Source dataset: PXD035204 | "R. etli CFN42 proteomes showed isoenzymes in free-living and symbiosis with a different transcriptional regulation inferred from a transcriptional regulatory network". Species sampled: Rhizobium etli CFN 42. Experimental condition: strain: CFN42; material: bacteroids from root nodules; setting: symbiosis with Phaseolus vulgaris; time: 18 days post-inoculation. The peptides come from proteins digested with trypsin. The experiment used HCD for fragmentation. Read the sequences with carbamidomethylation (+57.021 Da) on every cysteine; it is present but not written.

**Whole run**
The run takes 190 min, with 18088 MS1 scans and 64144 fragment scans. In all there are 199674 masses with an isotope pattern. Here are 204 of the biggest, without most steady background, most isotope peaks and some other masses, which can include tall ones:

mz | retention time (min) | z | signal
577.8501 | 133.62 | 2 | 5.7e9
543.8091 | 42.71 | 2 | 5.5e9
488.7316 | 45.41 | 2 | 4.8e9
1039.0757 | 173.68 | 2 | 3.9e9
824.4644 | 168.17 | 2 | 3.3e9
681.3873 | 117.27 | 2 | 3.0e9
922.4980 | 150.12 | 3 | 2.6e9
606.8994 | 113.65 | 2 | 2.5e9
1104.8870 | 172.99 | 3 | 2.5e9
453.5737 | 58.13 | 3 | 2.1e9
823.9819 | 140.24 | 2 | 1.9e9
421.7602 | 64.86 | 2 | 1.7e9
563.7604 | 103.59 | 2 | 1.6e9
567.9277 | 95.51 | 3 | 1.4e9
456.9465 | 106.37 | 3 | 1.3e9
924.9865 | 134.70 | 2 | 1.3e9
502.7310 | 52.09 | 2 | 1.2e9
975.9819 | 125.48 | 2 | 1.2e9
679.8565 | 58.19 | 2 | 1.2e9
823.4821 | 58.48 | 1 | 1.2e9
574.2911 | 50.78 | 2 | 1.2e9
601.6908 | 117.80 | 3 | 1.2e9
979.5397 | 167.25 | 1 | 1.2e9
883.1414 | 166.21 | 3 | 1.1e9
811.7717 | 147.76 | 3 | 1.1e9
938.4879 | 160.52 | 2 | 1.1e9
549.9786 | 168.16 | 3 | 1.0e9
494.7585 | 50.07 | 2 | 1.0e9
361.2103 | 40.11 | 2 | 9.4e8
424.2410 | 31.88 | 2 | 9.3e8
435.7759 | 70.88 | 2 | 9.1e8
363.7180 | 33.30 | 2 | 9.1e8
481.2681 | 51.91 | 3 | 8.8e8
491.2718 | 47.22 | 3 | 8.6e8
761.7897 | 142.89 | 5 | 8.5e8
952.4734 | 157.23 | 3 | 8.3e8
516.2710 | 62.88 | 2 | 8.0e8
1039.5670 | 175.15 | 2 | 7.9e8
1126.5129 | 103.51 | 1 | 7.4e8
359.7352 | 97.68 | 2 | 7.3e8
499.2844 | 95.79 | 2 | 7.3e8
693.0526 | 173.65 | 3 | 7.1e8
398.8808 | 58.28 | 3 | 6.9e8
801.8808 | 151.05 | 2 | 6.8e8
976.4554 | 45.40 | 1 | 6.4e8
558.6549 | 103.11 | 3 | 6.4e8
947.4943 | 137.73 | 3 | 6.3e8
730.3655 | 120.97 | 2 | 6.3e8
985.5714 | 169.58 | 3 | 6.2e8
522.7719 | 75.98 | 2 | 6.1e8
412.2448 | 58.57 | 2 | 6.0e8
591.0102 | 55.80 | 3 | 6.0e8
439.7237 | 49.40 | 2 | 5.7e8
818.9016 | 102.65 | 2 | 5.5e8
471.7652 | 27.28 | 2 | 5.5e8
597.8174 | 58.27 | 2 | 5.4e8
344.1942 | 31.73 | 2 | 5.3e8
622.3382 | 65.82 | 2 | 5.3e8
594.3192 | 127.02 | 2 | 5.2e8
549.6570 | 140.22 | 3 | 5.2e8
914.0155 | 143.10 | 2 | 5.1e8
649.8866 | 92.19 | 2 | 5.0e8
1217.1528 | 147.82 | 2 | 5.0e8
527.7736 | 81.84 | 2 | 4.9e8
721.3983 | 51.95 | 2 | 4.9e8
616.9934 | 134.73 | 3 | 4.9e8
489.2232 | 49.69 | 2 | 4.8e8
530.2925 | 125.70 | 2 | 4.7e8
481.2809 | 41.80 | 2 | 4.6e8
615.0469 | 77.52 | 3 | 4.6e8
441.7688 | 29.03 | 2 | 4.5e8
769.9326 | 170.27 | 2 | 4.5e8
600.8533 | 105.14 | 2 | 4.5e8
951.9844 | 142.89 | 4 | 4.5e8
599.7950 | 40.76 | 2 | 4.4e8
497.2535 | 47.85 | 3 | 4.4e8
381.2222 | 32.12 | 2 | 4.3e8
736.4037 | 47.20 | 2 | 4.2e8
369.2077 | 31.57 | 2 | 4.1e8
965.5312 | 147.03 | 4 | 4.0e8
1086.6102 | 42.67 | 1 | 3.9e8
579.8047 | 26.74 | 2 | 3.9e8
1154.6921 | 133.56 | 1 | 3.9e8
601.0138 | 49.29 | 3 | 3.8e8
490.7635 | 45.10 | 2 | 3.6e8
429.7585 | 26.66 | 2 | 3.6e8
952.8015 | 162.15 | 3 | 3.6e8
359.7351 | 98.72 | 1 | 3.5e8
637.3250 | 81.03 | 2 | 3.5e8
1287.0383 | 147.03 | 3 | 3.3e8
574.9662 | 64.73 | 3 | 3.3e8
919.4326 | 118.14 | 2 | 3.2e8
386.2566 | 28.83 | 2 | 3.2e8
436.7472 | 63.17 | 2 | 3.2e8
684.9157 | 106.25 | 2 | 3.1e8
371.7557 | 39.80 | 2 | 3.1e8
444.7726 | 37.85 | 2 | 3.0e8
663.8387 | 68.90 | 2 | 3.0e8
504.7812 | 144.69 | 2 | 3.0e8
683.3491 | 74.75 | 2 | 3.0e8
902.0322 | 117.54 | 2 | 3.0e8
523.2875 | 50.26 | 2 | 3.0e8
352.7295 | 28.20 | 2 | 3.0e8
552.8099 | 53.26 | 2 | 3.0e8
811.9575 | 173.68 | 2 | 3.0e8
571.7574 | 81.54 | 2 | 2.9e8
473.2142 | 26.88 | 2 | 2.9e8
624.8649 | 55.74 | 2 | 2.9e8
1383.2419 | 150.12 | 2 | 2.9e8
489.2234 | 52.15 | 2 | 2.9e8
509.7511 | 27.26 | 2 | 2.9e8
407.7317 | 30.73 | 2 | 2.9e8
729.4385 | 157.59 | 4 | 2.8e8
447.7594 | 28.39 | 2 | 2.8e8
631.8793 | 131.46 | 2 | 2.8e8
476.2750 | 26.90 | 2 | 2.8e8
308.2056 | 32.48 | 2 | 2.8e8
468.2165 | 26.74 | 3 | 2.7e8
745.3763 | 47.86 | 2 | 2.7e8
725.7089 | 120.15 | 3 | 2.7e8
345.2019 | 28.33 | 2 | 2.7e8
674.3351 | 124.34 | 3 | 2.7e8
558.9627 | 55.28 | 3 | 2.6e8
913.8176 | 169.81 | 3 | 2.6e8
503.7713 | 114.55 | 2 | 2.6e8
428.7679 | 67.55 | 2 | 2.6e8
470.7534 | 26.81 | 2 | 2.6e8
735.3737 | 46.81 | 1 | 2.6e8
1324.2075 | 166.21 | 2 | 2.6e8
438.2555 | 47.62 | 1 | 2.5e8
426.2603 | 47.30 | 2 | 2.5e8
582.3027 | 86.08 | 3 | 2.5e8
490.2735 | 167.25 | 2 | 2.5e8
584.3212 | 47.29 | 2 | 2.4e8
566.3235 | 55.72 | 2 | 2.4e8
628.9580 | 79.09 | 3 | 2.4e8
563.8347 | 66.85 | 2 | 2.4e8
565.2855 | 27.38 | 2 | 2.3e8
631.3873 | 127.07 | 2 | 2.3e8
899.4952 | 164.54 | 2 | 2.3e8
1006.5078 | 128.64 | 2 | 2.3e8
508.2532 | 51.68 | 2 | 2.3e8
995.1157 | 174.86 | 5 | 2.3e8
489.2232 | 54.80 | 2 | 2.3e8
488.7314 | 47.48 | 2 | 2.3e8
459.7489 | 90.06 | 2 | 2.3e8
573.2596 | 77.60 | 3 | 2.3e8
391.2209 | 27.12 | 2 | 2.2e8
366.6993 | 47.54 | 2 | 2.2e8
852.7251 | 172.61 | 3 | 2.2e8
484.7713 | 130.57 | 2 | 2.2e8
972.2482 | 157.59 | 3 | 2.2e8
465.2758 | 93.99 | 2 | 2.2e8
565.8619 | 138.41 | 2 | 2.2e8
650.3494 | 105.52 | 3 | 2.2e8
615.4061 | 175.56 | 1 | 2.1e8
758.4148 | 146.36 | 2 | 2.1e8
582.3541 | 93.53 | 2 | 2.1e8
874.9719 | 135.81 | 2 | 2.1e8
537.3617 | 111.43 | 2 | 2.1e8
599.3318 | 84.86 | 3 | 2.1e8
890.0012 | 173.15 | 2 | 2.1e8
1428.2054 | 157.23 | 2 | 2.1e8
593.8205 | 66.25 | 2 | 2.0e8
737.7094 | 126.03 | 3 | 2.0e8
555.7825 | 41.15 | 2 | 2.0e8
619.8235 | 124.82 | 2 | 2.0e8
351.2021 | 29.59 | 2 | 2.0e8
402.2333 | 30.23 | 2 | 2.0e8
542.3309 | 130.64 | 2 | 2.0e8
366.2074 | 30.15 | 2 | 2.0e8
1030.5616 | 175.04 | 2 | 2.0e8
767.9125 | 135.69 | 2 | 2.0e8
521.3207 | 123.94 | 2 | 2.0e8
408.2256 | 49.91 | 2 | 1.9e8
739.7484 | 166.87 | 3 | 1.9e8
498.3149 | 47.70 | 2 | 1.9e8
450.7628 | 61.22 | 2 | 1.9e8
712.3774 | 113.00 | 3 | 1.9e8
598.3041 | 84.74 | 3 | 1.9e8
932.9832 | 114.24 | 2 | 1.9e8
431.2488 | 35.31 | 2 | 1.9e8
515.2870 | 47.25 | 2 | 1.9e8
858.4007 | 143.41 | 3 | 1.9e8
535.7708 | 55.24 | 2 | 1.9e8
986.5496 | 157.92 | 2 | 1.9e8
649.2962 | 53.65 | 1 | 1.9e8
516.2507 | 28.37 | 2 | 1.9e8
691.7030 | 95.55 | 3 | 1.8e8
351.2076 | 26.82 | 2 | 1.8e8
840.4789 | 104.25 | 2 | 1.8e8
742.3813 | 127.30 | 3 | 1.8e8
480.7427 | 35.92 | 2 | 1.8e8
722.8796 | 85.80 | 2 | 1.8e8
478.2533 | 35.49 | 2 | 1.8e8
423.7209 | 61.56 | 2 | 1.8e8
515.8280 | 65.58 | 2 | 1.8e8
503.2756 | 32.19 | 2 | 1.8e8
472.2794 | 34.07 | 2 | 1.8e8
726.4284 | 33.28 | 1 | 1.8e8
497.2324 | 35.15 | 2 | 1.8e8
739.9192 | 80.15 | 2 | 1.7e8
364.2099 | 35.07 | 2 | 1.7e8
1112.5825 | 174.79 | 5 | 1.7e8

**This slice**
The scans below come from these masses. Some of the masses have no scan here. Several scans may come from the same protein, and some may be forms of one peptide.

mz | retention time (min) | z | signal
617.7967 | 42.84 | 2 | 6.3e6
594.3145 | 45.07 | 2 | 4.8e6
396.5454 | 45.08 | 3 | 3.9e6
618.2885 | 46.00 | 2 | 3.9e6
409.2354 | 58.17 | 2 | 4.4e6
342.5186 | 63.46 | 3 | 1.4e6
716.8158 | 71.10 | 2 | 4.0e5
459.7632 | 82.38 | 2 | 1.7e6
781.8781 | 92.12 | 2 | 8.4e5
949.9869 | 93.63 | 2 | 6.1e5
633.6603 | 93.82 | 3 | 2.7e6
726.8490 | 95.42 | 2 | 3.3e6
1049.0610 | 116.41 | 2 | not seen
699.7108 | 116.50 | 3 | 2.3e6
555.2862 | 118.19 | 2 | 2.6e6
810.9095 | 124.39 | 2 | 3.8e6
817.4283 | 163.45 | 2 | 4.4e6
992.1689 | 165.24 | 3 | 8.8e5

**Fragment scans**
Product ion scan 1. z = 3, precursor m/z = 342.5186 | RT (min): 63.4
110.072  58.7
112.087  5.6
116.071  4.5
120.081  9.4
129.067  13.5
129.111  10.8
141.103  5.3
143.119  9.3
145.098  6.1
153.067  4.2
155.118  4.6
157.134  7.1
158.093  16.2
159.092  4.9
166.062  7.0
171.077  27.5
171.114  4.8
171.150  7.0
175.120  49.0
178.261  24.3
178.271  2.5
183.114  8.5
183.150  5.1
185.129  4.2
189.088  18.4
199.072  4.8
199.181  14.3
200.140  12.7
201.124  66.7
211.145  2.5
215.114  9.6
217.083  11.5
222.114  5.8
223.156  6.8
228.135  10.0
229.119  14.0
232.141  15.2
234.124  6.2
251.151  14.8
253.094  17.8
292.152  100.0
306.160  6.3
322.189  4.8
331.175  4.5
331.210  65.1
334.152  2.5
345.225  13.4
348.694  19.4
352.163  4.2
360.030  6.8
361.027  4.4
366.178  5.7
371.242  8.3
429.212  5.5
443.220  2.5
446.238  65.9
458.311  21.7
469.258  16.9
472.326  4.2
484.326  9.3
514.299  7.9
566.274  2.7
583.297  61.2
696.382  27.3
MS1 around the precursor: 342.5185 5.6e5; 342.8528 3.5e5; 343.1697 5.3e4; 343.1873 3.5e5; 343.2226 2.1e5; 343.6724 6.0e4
Call: TDILHDVGR (99%)
Protein: Xanthine dehydrogenase protein (xdhB, Q2K5J5)
Peak labels:
m/z 175.120: y1 +R
m/z 232.141: y2 +G
m/z 331.210: y3 +V
m/z 446.238: y4 +D
m/z 583.297: y5 +H
m/z 292.152: y5^2
m/z 696.382: y6 +L
m/z 348.694: y6^2
m/z 217.083: b2 +TD
m/z 158.093: y1-NH3
m/z 215.114: y2-NH3
m/z 429.212: y4-NH3
m/z 566.274: y5-NH3
m/z 199.072: b2-H2O
m/z 189.088: a2
m/z 201.124: internal DI-CO
m/z 223.156: internal LH-CO
m/z 229.119: internal DI
m/z 251.151: internal LH
m/z 253.094: internal HD
m/z 352.163: internal HDV
m/z 366.178: internal LHD
m/z 110.072: immonium H
m/z 112.087: immonium R-NH3

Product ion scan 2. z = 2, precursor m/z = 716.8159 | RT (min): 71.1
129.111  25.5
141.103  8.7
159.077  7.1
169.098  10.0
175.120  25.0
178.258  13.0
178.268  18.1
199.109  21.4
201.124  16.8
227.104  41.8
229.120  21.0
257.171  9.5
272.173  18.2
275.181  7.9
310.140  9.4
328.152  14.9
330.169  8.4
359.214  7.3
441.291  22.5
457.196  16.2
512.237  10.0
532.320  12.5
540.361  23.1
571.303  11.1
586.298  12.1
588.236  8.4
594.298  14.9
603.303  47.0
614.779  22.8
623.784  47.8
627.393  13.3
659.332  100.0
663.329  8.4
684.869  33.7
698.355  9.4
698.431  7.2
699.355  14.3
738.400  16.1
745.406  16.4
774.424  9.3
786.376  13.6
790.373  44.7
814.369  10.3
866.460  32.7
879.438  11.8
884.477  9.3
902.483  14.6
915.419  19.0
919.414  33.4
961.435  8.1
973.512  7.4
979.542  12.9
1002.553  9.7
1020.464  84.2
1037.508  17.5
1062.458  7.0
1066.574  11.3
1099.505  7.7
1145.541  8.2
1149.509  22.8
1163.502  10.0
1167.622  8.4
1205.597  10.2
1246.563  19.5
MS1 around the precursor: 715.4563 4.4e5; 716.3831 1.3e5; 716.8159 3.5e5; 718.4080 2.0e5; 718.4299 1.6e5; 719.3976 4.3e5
Call: GEPETEMPNAAMR (99%)
Protein: Xanthine dehydrogenase protein (xdhB, Q2K5J5)
Peak labels:
m/z 175.120: y1 +R
m/z 659.332: y6
m/z 330.169: y6^2
m/z 790.373: y7 +M
m/z 919.414: y8 +E
m/z 1020.464: y9 +T
m/z 1149.509: y10 +E
m/z 1246.563: y11 +P
m/z 623.784: y11^2
m/z 614.779: y11-H2O^2
m/z 159.077: a2
m/z 310.140: internal PET-H2O
m/z 328.152: internal PET
m/z 457.196: internal EPET
m/z 588.236: internal PETEM

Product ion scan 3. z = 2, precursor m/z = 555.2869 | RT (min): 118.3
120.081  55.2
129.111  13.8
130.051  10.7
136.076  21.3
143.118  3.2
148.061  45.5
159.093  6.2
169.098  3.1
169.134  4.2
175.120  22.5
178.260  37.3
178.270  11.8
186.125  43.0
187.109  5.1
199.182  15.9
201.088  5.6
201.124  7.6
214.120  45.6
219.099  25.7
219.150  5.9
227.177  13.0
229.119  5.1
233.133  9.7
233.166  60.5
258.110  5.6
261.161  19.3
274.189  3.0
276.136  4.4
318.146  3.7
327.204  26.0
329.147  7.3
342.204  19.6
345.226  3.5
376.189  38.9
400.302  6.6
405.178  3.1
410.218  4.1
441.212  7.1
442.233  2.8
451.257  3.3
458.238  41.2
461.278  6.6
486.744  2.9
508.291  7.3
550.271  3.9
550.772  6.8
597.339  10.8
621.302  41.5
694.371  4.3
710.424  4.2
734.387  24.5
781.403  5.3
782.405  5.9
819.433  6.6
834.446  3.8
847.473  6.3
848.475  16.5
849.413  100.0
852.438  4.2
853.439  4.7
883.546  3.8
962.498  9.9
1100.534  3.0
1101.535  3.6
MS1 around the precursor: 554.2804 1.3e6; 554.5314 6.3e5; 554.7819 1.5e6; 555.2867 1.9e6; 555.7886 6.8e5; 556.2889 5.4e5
Call: FLDIYPADR (99%)
Protein: TPR repeat-containing protein RHE_CH03534.1 (RHE_CH03534.1, Q2K4E6)
Peak labels:
m/z 175.120: y1 +R
m/z 458.238: y4 +PAD
m/z 621.302: y5 +Y
m/z 734.387: y6 +I
m/z 849.413: y7 +D
m/z 962.498: y8 +L
m/z 261.161: b2 +FL
m/z 376.189: b3 +D
m/z 441.212: y4-NH3
m/z 233.166: a2
m/z 169.098: internal PA
m/z 201.124: internal LD-CO
m/z 229.119: internal LD
m/z 342.204: internal LDI
m/z 120.081: immonium F
m/z 136.076: immonium Y
Further peaks fit a co-eluting peptide: DVPHSHGVAAAGYVASWYAVR [z=4] - y2 274.189, y3 345.226, y4 508.291, y5 694.371, y6 781.403, y7 852.438

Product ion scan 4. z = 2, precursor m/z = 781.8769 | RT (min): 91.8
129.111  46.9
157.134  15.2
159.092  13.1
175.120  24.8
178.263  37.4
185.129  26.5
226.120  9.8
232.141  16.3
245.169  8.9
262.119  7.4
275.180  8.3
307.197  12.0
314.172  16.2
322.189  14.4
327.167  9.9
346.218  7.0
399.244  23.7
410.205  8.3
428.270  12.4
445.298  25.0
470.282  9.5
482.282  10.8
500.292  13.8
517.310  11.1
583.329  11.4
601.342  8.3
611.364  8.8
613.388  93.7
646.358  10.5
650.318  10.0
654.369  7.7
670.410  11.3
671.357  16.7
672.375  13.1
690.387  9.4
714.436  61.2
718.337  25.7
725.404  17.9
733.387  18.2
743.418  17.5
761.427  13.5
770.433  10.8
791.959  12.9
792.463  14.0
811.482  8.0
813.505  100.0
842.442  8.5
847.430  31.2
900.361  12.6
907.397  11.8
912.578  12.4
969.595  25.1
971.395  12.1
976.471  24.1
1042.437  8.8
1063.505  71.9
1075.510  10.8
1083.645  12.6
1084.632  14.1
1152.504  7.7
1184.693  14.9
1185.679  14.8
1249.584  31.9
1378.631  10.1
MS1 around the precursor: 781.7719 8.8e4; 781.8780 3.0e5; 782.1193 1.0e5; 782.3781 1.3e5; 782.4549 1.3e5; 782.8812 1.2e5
Call: LAEWSENSEATIGR (99%)
Protein: Xanthine dehydrogenase protein (xdhB, Q2K5J5)
Peak labels:
m/z 175.120: y1 +R
m/z 232.141: y2 +G
m/z 517.310: y5 +ATI
m/z 646.358: y6 +E
m/z 733.387: y7 +S
m/z 847.430: y8 +N
m/z 976.471: y9 +E
m/z 1063.505: y10 +S
m/z 1249.584: y11 +W
m/z 1378.631: y12 +E
m/z 185.129: b2 +LA
m/z 314.172: b3 +E
m/z 157.134: a2
m/z 159.092: immonium W

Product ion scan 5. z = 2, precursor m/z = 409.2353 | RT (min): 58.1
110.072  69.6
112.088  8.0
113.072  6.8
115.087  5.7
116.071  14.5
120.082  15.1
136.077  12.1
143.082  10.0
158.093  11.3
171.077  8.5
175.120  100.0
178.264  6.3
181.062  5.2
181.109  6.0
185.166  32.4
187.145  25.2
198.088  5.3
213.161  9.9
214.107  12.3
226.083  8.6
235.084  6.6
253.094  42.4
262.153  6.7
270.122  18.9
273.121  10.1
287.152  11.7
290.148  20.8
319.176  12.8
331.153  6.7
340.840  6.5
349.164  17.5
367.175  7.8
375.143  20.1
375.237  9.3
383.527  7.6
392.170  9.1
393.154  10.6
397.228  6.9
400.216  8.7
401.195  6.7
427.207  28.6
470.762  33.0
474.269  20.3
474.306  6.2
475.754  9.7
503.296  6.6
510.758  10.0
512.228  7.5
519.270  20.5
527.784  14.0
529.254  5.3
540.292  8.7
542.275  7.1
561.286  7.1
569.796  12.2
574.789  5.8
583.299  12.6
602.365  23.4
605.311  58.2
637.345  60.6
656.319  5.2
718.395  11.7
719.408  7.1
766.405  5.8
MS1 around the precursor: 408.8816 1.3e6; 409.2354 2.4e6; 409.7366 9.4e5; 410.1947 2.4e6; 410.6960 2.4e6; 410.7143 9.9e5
Call: VLMAVER (55%)
Protein: Xanthine dehydrogenase protein (xdhB, Q2K5J5), if the peptide is right
Peak labels:
m/z 175.120: y1 +R
m/z 474.269: y4 +AVE
m/z 605.311: y5 +M
m/z 718.395: y6 +L
m/z 213.161: b2 +VL
m/z 158.093: y1-NH3
m/z 397.228: b4-H2O
m/z 185.166: a2
m/z 112.088: immonium R-NH3

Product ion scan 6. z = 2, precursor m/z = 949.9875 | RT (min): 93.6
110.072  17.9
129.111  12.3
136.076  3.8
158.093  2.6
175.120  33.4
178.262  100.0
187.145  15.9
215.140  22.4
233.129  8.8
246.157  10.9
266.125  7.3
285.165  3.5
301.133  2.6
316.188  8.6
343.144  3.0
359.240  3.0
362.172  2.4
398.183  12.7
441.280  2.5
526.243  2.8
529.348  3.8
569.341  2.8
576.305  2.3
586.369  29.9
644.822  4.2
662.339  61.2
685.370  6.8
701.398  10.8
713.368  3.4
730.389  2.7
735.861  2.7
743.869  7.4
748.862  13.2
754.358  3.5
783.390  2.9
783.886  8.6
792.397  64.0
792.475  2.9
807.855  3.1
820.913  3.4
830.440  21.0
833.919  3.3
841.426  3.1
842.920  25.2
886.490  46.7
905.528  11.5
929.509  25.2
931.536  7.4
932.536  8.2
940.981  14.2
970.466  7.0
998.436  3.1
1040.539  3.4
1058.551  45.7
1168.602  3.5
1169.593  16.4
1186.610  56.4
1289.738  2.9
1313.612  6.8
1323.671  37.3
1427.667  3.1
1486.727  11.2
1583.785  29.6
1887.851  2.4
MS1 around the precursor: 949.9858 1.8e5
Call: TLTPYHQEVEDNIIAR (99%)
Protein: Xanthine dehydrogenase protein (xdhB, Q2K5J5)
Peak labels:
m/z 175.120: y1 +R
m/z 246.157: y2 +A
m/z 359.240: y3 +I
m/z 586.369: y5 +NI
m/z 701.398: y6 +D
m/z 830.440: y7 +E
m/z 929.509: y8 +V
m/z 1058.551: y9 +E
m/z 1186.610: y10 +Q
m/z 1323.671: y11 +H
m/z 662.339: y11^2
m/z 1486.727: y12 +Y
m/z 743.869: y12^2
m/z 1583.785: y13 +P
m/z 792.397: y13^2
m/z 842.920: y14^2 +T
m/z 215.140: b2 +TL
m/z 316.188: b3 +T
m/z 576.305: b5 +PY
m/z 713.368: b6 +H
m/z 841.426: b7 +Q
m/z 970.466: b8 +E
m/z 1313.612: b11 +VED
m/z 158.093: y1-NH3
m/z 569.341: y5-NH3
m/z 1040.539: y9-H2O
m/z 1168.602: y10-H2O
m/z 1169.593: y10-NH3
m/z 783.390: y13-H2O^2
m/z 783.886: y13-NH3^2
m/z 833.919: y14-H2O^2
m/z 187.145: a2
m/z 685.370: a6
m/z 940.981: precursor-H2O^2
m/z 266.125: internal HQ
m/z 301.133: internal YH
m/z 362.172: internal TPY
m/z 398.183: internal PYH
m/z 526.243: internal PYHQ
m/z 754.358: internal PYHQEV
m/z 110.072: immonium H
m/z 136.076: immonium Y

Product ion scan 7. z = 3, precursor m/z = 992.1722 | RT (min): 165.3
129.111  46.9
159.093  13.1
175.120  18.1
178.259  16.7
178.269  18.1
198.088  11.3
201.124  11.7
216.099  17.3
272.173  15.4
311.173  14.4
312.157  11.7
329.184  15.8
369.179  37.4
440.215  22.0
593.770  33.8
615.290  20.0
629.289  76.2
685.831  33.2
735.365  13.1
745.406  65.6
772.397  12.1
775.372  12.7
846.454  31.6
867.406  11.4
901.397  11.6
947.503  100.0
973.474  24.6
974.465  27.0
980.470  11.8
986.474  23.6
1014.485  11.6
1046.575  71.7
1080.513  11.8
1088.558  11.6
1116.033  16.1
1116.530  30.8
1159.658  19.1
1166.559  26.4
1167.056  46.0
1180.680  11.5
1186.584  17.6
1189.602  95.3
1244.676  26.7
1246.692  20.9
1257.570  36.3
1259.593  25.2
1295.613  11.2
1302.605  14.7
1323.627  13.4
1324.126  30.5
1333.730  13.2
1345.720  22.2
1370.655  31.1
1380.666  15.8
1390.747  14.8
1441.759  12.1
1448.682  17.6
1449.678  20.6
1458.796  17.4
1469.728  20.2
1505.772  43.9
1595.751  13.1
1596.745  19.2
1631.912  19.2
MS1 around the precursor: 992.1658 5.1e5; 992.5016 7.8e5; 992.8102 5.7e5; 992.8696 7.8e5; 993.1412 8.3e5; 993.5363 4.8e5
Call: DLPHWHDIDGALVNGSSLVTTPMTLQR picked at isotope +1 (80%); DLPHWHDIDGALVN(+0.98)GSSLVTTPMTLQR (20%)
The extra dalton could be deamidation or an isotope peak.
Protein: Xanthine dehydrogenase protein (xdhB, Q2K5J5)
Peak labels, assuming the first:
m/z 175.120: y1 +R
m/z 745.406: y6
m/z 846.454: y7 +T
m/z 947.503: y8 +T
m/z 1046.575: y9 +V
m/z 1159.658: y10 +L
m/z 1246.692: y11 +S
m/z 1333.730: y12 +S
m/z 1390.747: y13 +G
m/z 901.397: b7
m/z 1014.485: b8 +I
m/z 593.770: b10^2 +DG
m/z 1257.570: b11 +A
m/z 629.289: b11^2
m/z 1370.655: b12 +L
m/z 685.831: b12^2
m/z 1469.728: b13 +V
m/z 735.365: b13^2
m/z 201.124: a2
m/z 159.093: immonium W

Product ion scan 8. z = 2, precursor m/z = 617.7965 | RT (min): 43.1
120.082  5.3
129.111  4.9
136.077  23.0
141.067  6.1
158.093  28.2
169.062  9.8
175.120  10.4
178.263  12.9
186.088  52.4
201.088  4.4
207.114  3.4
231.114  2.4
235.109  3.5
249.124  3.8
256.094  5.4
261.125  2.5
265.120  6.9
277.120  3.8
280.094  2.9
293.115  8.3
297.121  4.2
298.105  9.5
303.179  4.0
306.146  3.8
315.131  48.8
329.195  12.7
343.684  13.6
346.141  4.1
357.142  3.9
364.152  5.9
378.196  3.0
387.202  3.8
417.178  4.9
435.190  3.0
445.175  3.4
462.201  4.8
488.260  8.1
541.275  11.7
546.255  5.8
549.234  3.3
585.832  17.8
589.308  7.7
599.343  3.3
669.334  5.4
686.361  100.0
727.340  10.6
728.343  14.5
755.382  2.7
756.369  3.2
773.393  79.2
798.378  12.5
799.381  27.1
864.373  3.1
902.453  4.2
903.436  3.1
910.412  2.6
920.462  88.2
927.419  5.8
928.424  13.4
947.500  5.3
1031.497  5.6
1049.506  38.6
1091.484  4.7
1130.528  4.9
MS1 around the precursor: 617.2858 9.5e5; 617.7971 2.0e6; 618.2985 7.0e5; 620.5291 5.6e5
Call: NAEFSPTGQQR (99%)
Protein: cytochrome-c oxidase (RHE_PD00296, Q8KLH7)
Peak labels:
m/z 175.120: y1 +R
m/z 303.179: y2 +Q
m/z 488.260: y4 +GQ
m/z 589.308: y5 +T
m/z 686.361: y6 +P
m/z 343.684: y6^2
m/z 773.393: y7 +S
m/z 387.202: y7^2
m/z 920.462: y8 +F
m/z 1049.506: y9 +E
m/z 186.088: b2 +NA
m/z 315.131: b3 +E
m/z 462.201: b4 +F
m/z 549.234: b5 +S
m/z 669.334: y6-NH3
m/z 755.382: y7-H2O
m/z 756.369: y7-NH3
m/z 378.196: y7-H2O^2
m/z 902.453: y8-H2O
m/z 903.436: y8-NH3
m/z 1031.497: y9-H2O
m/z 169.062: b2-NH3
m/z 297.121: b3-H2O
m/z 298.105: b3-NH3
m/z 445.175: b4-NH3
m/z 158.093: a2
m/z 201.088: internal AE
m/z 207.114: internal FS-CO
m/z 235.109: internal FS
m/z 249.124: internal EF-CO
m/z 277.120: internal EF
m/z 346.141: internal EFS-H2O
m/z 364.152: internal EFS
m/z 435.190: internal AEFS
m/z 120.082: immonium F

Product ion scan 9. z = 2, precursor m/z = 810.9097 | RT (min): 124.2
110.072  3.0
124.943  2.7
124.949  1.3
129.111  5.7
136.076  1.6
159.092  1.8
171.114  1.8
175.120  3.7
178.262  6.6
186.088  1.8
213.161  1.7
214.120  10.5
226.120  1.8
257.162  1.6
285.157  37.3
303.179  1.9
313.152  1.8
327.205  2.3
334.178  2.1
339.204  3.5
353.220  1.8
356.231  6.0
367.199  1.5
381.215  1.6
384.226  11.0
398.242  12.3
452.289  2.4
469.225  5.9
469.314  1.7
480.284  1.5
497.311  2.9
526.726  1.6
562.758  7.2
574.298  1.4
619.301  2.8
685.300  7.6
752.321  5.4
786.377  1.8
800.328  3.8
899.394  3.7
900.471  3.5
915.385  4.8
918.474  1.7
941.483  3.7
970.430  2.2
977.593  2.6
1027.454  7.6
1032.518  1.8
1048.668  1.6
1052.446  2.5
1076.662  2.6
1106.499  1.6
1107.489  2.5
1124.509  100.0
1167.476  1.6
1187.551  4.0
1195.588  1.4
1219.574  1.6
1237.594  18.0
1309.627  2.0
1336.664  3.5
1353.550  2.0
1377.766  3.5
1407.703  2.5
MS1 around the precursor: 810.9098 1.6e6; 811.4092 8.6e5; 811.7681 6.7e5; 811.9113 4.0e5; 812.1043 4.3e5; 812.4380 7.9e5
Call: VNAVLPGAVDTDMYR (99%)
Protein: Probable oxidoreductase protein (RHE_CH00343, Q2KDC1)
Peak labels:
m/z 175.120: y1 +R
m/z 469.225: y3 +MY
m/z 685.300: y5 +TD
m/z 800.328: y6 +D
m/z 899.394: y7 +V
m/z 970.430: y8 +A
m/z 1027.454: y9 +G
m/z 1124.509: y10 +P
m/z 562.758: y10^2
m/z 1237.594: y11 +L
m/z 619.301: y11^2
m/z 1336.664: y12 +V
m/z 1407.703: y13 +A
m/z 214.120: b2 +VN
m/z 285.157: b3 +A
m/z 384.226: b4 +V
m/z 497.311: b5 +L
m/z 1106.499: y10-H2O
m/z 1107.489: y10-NH3
m/z 1219.574: y11-H2O
m/z 367.199: b4-NH3
m/z 480.284: b5-NH3
m/z 257.162: a3
m/z 356.231: a4
m/z 469.314: a5
m/z 171.114: internal AV
m/z 186.088: internal NA
m/z 213.161: internal VL
m/z 226.120: internal PGA
m/z 339.204: internal LPGA
m/z 398.242: internal NAVL
m/z 136.076: immonium Y

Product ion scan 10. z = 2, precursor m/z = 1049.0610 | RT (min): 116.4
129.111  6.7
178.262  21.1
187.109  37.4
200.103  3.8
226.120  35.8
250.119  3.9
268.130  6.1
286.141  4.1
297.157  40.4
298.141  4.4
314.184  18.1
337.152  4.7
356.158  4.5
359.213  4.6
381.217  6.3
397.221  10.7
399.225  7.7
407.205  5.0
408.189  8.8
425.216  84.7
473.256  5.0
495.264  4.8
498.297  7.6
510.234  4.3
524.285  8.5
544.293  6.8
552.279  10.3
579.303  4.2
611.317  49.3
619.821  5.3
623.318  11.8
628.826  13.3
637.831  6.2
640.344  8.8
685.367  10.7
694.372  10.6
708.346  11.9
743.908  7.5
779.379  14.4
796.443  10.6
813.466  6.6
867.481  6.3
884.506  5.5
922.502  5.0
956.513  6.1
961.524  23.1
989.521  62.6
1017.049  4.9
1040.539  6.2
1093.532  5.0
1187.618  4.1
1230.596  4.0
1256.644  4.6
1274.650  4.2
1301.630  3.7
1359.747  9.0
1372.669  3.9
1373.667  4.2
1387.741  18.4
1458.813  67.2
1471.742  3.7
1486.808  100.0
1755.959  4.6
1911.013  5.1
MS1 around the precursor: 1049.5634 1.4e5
Call: GHLRDEAPIPTSLVPQAQPA (90%)
Protein: cytochrome-c oxidase (RHE_PD00296, Q8KLH7)
Peak labels:
m/z 187.109: y2 +PA
m/z 611.317: y6
m/z 579.303: b5
m/z 708.346: b6 +E
m/z 779.379: b7 +A
m/z 989.521: b9 +PI
m/z 1187.618: b11 +PT
m/z 1274.650: b12 +S
m/z 637.831: b12^2
m/z 1387.741: b13 +L
m/z 694.372: b13^2
m/z 1486.808: b14 +V
m/z 743.908: b14^2
m/z 1911.013: b18
m/z 297.157: y3-H2O
m/z 298.141: y3-NH3
m/z 1256.644: b12-H2O
m/z 628.826: b12-H2O^2
m/z 685.367: b13-H2O^2
m/z 961.524: a9
m/z 1359.747: a13
m/z 1458.813: a14
m/z 200.103: internal QA
m/z 226.120: internal PQ
m/z 268.130: internal PTS-H2O
m/z 286.141: internal PTS
m/z 399.225: internal IPTS
m/z 425.216: internal PQAQ
m/z 498.297: internal PTSLV

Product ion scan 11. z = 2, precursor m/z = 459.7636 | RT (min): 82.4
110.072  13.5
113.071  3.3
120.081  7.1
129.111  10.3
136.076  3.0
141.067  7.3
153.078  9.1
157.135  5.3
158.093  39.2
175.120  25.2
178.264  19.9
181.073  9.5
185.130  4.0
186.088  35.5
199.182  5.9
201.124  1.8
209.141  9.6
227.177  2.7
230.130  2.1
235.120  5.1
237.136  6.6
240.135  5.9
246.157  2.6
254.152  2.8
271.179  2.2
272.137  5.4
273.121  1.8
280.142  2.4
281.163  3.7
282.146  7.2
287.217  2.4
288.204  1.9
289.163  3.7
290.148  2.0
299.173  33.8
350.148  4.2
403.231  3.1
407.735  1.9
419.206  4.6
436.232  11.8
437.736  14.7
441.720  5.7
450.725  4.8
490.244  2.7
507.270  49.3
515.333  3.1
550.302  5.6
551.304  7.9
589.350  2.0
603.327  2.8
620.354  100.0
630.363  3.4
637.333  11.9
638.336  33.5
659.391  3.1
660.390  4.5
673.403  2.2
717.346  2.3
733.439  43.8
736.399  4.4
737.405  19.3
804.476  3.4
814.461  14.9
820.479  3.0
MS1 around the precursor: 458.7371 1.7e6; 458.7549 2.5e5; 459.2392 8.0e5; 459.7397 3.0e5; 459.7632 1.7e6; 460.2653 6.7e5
Call: NAIIAFNR (99%)
Protein: Xanthine dehydrogenase protein (xdhB, Q2K5J5)
Peak labels:
m/z 175.120: y1 +R
m/z 289.163: y2 +N
m/z 436.232: y3 +F
m/z 507.270: y4 +A
m/z 620.354: y5 +I
m/z 733.439: y6 +I
m/z 804.476: y7 +A
m/z 186.088: b2 +NA
m/z 299.173: b3 +I
m/z 630.363: b6 +IAF
m/z 272.137: y2-NH3
m/z 419.206: y3-NH3
m/z 490.244: y4-NH3
m/z 603.327: y5-NH3
m/z 281.163: b3-H2O
m/z 282.146: b3-NH3
m/z 158.093: a2
m/z 271.179: a3
m/z 157.135: internal AI-CO
m/z 185.130: internal AI
m/z 199.182: internal II-CO
m/z 227.177: internal II
m/z 120.081: immonium F

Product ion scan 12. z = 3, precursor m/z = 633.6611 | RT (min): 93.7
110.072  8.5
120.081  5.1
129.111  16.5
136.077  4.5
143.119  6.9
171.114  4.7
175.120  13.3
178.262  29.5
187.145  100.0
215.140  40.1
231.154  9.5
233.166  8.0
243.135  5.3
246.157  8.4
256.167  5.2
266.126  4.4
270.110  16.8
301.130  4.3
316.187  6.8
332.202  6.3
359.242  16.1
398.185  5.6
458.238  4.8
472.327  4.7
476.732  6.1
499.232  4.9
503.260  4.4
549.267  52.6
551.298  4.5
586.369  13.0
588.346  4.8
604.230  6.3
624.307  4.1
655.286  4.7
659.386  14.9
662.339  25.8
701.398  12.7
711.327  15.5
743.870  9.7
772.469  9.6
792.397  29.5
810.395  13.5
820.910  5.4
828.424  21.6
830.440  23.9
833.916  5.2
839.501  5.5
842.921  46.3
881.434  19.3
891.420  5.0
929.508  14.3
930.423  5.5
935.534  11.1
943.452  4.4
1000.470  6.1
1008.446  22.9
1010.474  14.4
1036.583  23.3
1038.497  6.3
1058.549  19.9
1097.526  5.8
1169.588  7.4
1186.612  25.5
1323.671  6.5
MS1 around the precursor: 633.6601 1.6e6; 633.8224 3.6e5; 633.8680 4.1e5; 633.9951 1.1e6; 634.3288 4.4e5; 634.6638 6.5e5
Same neutral mass as scan 6, in a different charge state and at about the same time. The peaks in common include that scan's y8, y9, y10, y11, y11^2, y12^2, y13^2 and y14^2.
Call: TLTPYHQEVEDNIIAR (99%)
Protein: Xanthine dehydrogenase protein (xdhB, Q2K5J5)
Peak labels:
m/z 175.120: y1 +R
m/z 246.157: y2 +A
m/z 359.242: y3 +I
m/z 472.327: y4 +I
m/z 586.369: y5 +N
m/z 701.398: y6 +D
m/z 830.440: y7 +E
m/z 929.508: y8 +V
m/z 1058.549: y9 +E
m/z 1186.612: y10 +Q
m/z 1323.671: y11 +H
m/z 662.339: y11^2
m/z 743.870: y12^2 +Y
m/z 792.397: y13^2 +P
m/z 842.921: y14^2 +T
m/z 215.140: b2 +TL
m/z 316.187: b3 +T
m/z 1169.588: y10-NH3
m/z 833.916: y14-H2O^2
m/z 476.732: b8-H2O^2
m/z 187.145: a2
m/z 266.126: internal HQ
m/z 301.130: internal YH
m/z 398.185: internal PYH
m/z 499.232: internal TPYH
m/z 655.286: internal PYHQE
m/z 110.072: immonium H
m/z 136.077: immonium Y
Further peaks fit a co-eluting peptide: AALEAVCFQTR [z=2] - b3 256.167, y4 551.298, y5 711.327, y6 810.395, y7 881.434, y8 1010.474

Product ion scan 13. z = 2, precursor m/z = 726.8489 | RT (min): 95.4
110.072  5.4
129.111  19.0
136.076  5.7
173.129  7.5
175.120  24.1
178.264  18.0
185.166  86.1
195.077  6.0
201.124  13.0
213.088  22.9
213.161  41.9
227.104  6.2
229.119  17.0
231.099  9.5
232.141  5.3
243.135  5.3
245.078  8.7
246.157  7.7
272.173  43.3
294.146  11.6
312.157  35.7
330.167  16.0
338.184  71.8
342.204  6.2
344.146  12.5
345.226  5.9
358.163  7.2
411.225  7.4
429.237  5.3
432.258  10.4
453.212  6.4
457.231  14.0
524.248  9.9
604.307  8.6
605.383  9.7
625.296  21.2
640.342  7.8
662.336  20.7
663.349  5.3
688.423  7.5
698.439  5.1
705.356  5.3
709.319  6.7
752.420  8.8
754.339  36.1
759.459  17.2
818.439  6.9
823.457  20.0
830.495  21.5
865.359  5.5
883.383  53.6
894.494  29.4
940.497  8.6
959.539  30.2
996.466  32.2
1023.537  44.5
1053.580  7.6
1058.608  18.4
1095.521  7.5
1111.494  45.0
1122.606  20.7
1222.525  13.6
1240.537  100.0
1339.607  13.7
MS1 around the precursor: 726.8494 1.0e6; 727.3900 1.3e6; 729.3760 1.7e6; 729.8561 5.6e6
Call: IVEDLEETADYR (99%)
Protein: Xanthine dehydrogenase protein (xdhB, Q2K5J5)
Peak labels:
m/z 175.120: y1 +R
m/z 338.184: y2 +Y
m/z 453.212: y3 +D
m/z 524.248: y4 +A
m/z 625.296: y5 +T
m/z 754.339: y6 +E
m/z 883.383: y7 +E
m/z 996.466: y8 +L
m/z 1111.494: y9 +D
m/z 1240.537: y10 +E
m/z 1339.607: y11 +V
m/z 213.161: b2 +IV
m/z 342.204: b3 +E
m/z 457.231: b4 +D
m/z 1222.525: y10-H2O
m/z 185.166: a2
m/z 429.237: a4
m/z 201.124: internal VE-CO
m/z 213.088: internal ET-H2O
m/z 229.119: internal VE
m/z 231.099: internal ET
m/z 243.135: internal LE
m/z 245.078: internal ED
m/z 344.146: internal VED
m/z 358.163: internal EDL
m/z 136.076: immonium Y

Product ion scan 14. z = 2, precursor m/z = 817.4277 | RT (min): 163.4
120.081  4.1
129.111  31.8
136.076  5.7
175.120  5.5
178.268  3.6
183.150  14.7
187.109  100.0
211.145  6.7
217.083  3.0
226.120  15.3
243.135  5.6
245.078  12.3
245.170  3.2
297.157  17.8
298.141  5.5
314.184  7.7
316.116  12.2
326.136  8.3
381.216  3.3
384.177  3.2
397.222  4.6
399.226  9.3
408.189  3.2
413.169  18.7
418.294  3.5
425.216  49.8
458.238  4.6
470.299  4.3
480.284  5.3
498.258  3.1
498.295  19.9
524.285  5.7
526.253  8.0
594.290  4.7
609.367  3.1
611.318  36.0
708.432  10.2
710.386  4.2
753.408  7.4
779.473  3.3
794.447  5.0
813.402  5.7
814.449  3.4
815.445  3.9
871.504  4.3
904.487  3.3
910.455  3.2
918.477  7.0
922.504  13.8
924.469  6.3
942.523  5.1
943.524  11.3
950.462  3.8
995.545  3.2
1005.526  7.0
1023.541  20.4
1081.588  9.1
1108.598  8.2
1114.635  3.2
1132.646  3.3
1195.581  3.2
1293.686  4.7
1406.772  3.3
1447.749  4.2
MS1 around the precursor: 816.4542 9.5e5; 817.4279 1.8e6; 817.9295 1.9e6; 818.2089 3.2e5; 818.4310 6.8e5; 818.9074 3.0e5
Compared with scan 10, this peptide measures about 463.27 Da lighter. Shared peaks include that scan's y2 and y6. Shifted by that mass: scan 10's b6 to 245.078 (b2 here), b7 to 316.116 (b3 here), b9 to 526.253 (b5 here), b13 to 924.469 (b9 here), b14 to 1023.541 (b10 here).
Call: DEAPIPTSLVPQAQPA (90%)
Protein: cytochrome-c oxidase (RHE_PD00296, Q8KLH7)
Peak labels:
m/z 187.109: y2 +PA
m/z 611.318: y6
m/z 710.386: y7 +V
m/z 1108.598: y11
m/z 245.078: b2 +DE
m/z 316.116: b3 +A
m/z 413.169: b4 +P
m/z 526.253: b5 +I
m/z 924.469: b9
m/z 1023.541: b10 +V
m/z 1447.749: b14
m/z 297.157: y3-H2O
m/z 298.141: y3-NH3
m/z 594.290: y6-NH3
m/z 1005.526: b10-H2O
m/z 217.083: a2
m/z 498.258: a5
m/z 995.545: a10
m/z 183.150: internal PI-CO
m/z 211.145: internal PI
m/z 226.120: internal PQ
m/z 399.226: internal IPTS
m/z 425.216: internal PQAQ
m/z 498.295: internal PTSLV
m/z 609.367: internal PIPTSL

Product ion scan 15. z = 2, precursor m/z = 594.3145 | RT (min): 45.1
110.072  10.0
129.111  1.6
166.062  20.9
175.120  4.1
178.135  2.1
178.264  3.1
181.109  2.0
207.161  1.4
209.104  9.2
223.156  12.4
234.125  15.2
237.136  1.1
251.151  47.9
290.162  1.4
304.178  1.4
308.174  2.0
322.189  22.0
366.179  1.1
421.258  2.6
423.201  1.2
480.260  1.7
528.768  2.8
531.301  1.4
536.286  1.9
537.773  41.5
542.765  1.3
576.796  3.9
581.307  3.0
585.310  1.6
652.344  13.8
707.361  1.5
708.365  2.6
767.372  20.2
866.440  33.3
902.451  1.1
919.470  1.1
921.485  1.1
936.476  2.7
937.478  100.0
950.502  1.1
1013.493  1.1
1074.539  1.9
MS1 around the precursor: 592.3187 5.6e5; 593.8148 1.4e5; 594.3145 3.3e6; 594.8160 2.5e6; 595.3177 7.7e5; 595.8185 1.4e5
Call: IHAVDATYAAR (99%)
Protein: Xanthine dehydrogenase protein (xdhB, Q2K5J5)
Peak labels:
m/z 175.120: y1 +R
m/z 480.260: y4 +YAA
m/z 581.307: y5 +T
m/z 652.344: y6 +A
m/z 767.372: y7 +D
m/z 866.440: y8 +V
m/z 937.478: y9 +A
m/z 1074.539: y10 +H
m/z 537.773: y10^2
m/z 251.151: b2 +IH
m/z 322.189: b3 +A
m/z 421.258: b4 +V
m/z 536.286: b5 +D
m/z 708.365: b7 +AT
m/z 919.470: y9-H2O
m/z 528.768: y10-H2O^2
m/z 304.178: b3-H2O
m/z 223.156: a2
m/z 585.310: precursor-H2O^2
m/z 181.109: internal HA-CO
m/z 209.104: internal HA
m/z 308.174: internal HAV
m/z 423.201: internal HAVD
m/z 110.072: immonium H

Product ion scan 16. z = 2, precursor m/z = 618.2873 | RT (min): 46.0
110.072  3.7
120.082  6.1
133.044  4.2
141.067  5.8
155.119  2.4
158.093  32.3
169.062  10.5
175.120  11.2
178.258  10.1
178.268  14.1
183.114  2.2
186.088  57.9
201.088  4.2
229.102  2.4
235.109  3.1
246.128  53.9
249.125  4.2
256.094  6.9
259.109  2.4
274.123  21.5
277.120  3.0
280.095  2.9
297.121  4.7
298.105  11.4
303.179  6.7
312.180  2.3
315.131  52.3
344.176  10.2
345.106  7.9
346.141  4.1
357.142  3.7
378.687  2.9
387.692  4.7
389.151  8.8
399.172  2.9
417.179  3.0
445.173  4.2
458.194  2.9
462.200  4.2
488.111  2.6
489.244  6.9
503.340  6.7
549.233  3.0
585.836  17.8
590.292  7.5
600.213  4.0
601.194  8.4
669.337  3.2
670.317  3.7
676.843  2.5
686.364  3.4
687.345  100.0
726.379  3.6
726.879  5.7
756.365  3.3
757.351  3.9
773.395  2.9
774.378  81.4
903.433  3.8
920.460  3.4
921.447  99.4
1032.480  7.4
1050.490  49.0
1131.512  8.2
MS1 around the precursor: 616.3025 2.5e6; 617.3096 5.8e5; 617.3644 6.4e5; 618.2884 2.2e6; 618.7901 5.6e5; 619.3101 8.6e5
Against scan 8, this peptide measures about 0.98 Da heavier. Shared peaks include that scan's b2, b3, b4, b5, y1 and y2. Moved by the same mass, divided by the ion's charge: scan 8's y4 to 489.244, y5 to 590.292, y6 to 687.345, y6^2 to 344.176, y7 to 774.378.
Call: NAEFSPTGQ(+0.98)QR (95%)
Protein: cytochrome-c oxidase (RHE_PD00296, Q8KLH7)
Peak labels:
m/z 175.120: y1 +R
m/z 303.179: y2 +Q
m/z 489.244: y4 +GQ(+0.98)
m/z 590.292: y5 +T
m/z 687.345: y6 +P
m/z 344.176: y6^2
m/z 774.378: y7 +S
m/z 387.692: y7^2
m/z 921.447: y8 +F
m/z 1050.490: y9 +E
m/z 186.088: b2 +NA
m/z 315.131: b3 +E
m/z 462.200: b4 +F
m/z 549.233: b5 +S
m/z 669.337: y6-H2O
m/z 670.317: y6-NH3
m/z 756.365: y7-H2O
m/z 757.351: y7-NH3
m/z 378.687: y7-H2O^2
m/z 903.433: y8-H2O
m/z 1032.480: y9-H2O
m/z 169.062: b2-NH3
m/z 297.121: b3-H2O
m/z 298.105: b3-NH3
m/z 445.173: b4-NH3
m/z 158.093: a2
m/z 201.088: internal AE
m/z 235.109: internal FS
m/z 249.125: internal EF-CO
m/z 259.109: internal EF-H2O
m/z 277.120: internal EF
m/z 120.082: immonium F

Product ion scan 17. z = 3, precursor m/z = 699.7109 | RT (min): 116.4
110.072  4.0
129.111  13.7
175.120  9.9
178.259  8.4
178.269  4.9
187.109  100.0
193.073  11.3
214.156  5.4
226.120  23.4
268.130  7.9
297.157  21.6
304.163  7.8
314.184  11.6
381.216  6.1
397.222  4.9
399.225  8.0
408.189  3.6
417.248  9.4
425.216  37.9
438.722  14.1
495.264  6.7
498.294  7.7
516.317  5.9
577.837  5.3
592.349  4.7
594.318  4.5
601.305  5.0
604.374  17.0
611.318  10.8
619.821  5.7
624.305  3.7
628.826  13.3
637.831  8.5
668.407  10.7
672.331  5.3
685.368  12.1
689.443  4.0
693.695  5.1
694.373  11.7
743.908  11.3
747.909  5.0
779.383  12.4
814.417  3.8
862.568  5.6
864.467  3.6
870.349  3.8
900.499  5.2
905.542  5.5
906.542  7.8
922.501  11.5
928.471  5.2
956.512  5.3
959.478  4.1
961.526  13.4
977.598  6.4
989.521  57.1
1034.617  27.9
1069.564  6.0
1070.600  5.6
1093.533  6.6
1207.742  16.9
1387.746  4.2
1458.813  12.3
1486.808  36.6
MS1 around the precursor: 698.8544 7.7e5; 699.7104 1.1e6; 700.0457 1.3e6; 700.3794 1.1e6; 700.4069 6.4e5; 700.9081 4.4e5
Same neutral mass as scan 10, in a different charge state and at about the same time. Recurring here: that scan's b9, b12^2, b13, b13^2, b14, b14^2, y2 and y6.
Call: GHLRDEAPIPTSLVPQAQPA (90%)
Protein: cytochrome-c oxidase (RHE_PD00296, Q8KLH7)
Peak labels:
m/z 187.109: y2 +PA
m/z 611.318: y6
m/z 779.383: b7
m/z 438.722: b8^2 +P
m/z 989.521: b9 +I
m/z 495.264: b9^2
m/z 594.318: b11^2 +PT
m/z 637.831: b12^2 +S
m/z 1387.746: b13 +L
m/z 694.373: b13^2
m/z 1486.808: b14 +V
m/z 743.908: b14^2
m/z 297.157: y3-H2O
m/z 628.826: b12-H2O^2
m/z 685.368: b13-H2O^2
m/z 961.526: a9
m/z 1458.813: a14
m/z 226.120: internal PQ
m/z 399.225: internal IPTS
m/z 425.216: internal PQAQ
m/z 498.294: internal PTSLV
m/z 110.072: immonium H

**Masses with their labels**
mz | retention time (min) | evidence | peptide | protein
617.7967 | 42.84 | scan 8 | NAEFSPTGQQR | cytochrome-c oxidase (Q8KLH7)
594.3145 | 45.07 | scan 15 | IHAVDATYAAR | xdhB
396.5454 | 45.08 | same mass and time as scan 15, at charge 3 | IHAVDATYAAR | xdhB
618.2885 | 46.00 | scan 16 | NAEFSPTGQ(+0.98)QR | cytochrome-c oxidase (Q8KLH7)
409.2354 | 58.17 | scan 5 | VLMAVER (uncertain) | xdhB, if the peptide is right
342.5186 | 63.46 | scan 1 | TDILHDVGR | xdhB
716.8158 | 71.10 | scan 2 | GEPETEMPNAAMR | xdhB
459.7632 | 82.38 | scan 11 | NAIIAFNR | xdhB
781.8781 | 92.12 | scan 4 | LAEWSENSEATIGR | xdhB
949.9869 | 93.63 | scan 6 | TLTPYHQEVEDNIIAR | xdhB
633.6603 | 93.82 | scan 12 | TLTPYHQEVEDNIIAR | xdhB
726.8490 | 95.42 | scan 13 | IVEDLEETADYR | xdhB
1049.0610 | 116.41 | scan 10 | GHLRDEAPIPTSLVPQAQPA | cytochrome-c oxidase (Q8KLH7)
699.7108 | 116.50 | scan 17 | GHLRDEAPIPTSLVPQAQPA | cytochrome-c oxidase (Q8KLH7)
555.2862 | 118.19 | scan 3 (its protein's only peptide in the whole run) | FLDIYPADR | RHE_CH03534.1 (rests on one peptide)
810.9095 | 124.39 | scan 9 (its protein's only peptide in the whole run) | VNAVLPGAVDTDMYR | Probable oxidoreductase protein (Q2KDC1) (rests on one peptide)
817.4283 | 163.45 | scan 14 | DEAPIPTSLVPQAQPA | cytochrome-c oxidase (Q8KLH7)
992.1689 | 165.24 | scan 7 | DLPHWHDIDGALVNGSSLVTTPMTLQR picked at isotope +1 (uncertain) | xdhB

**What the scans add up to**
- Scans 1, 2, 4, 6, 7, 11, 12, 13 and 15: 8 peptides of Xanthine dehydrogenase protein (xdhB, Q2K5J5). These scans cover residues 137-176, 302-312, 401-428, 432-439, 645-653 and 712-725 of its 779 residues. Scan 5 may belong here too.
- Scans 8, 10, 14, 16 and 17: 3 peptides of cytochrome-c oxidase (RHE_PD00296, Q8KLH7). These scans cover residues 50-60 and 520-539 of its 540 residues.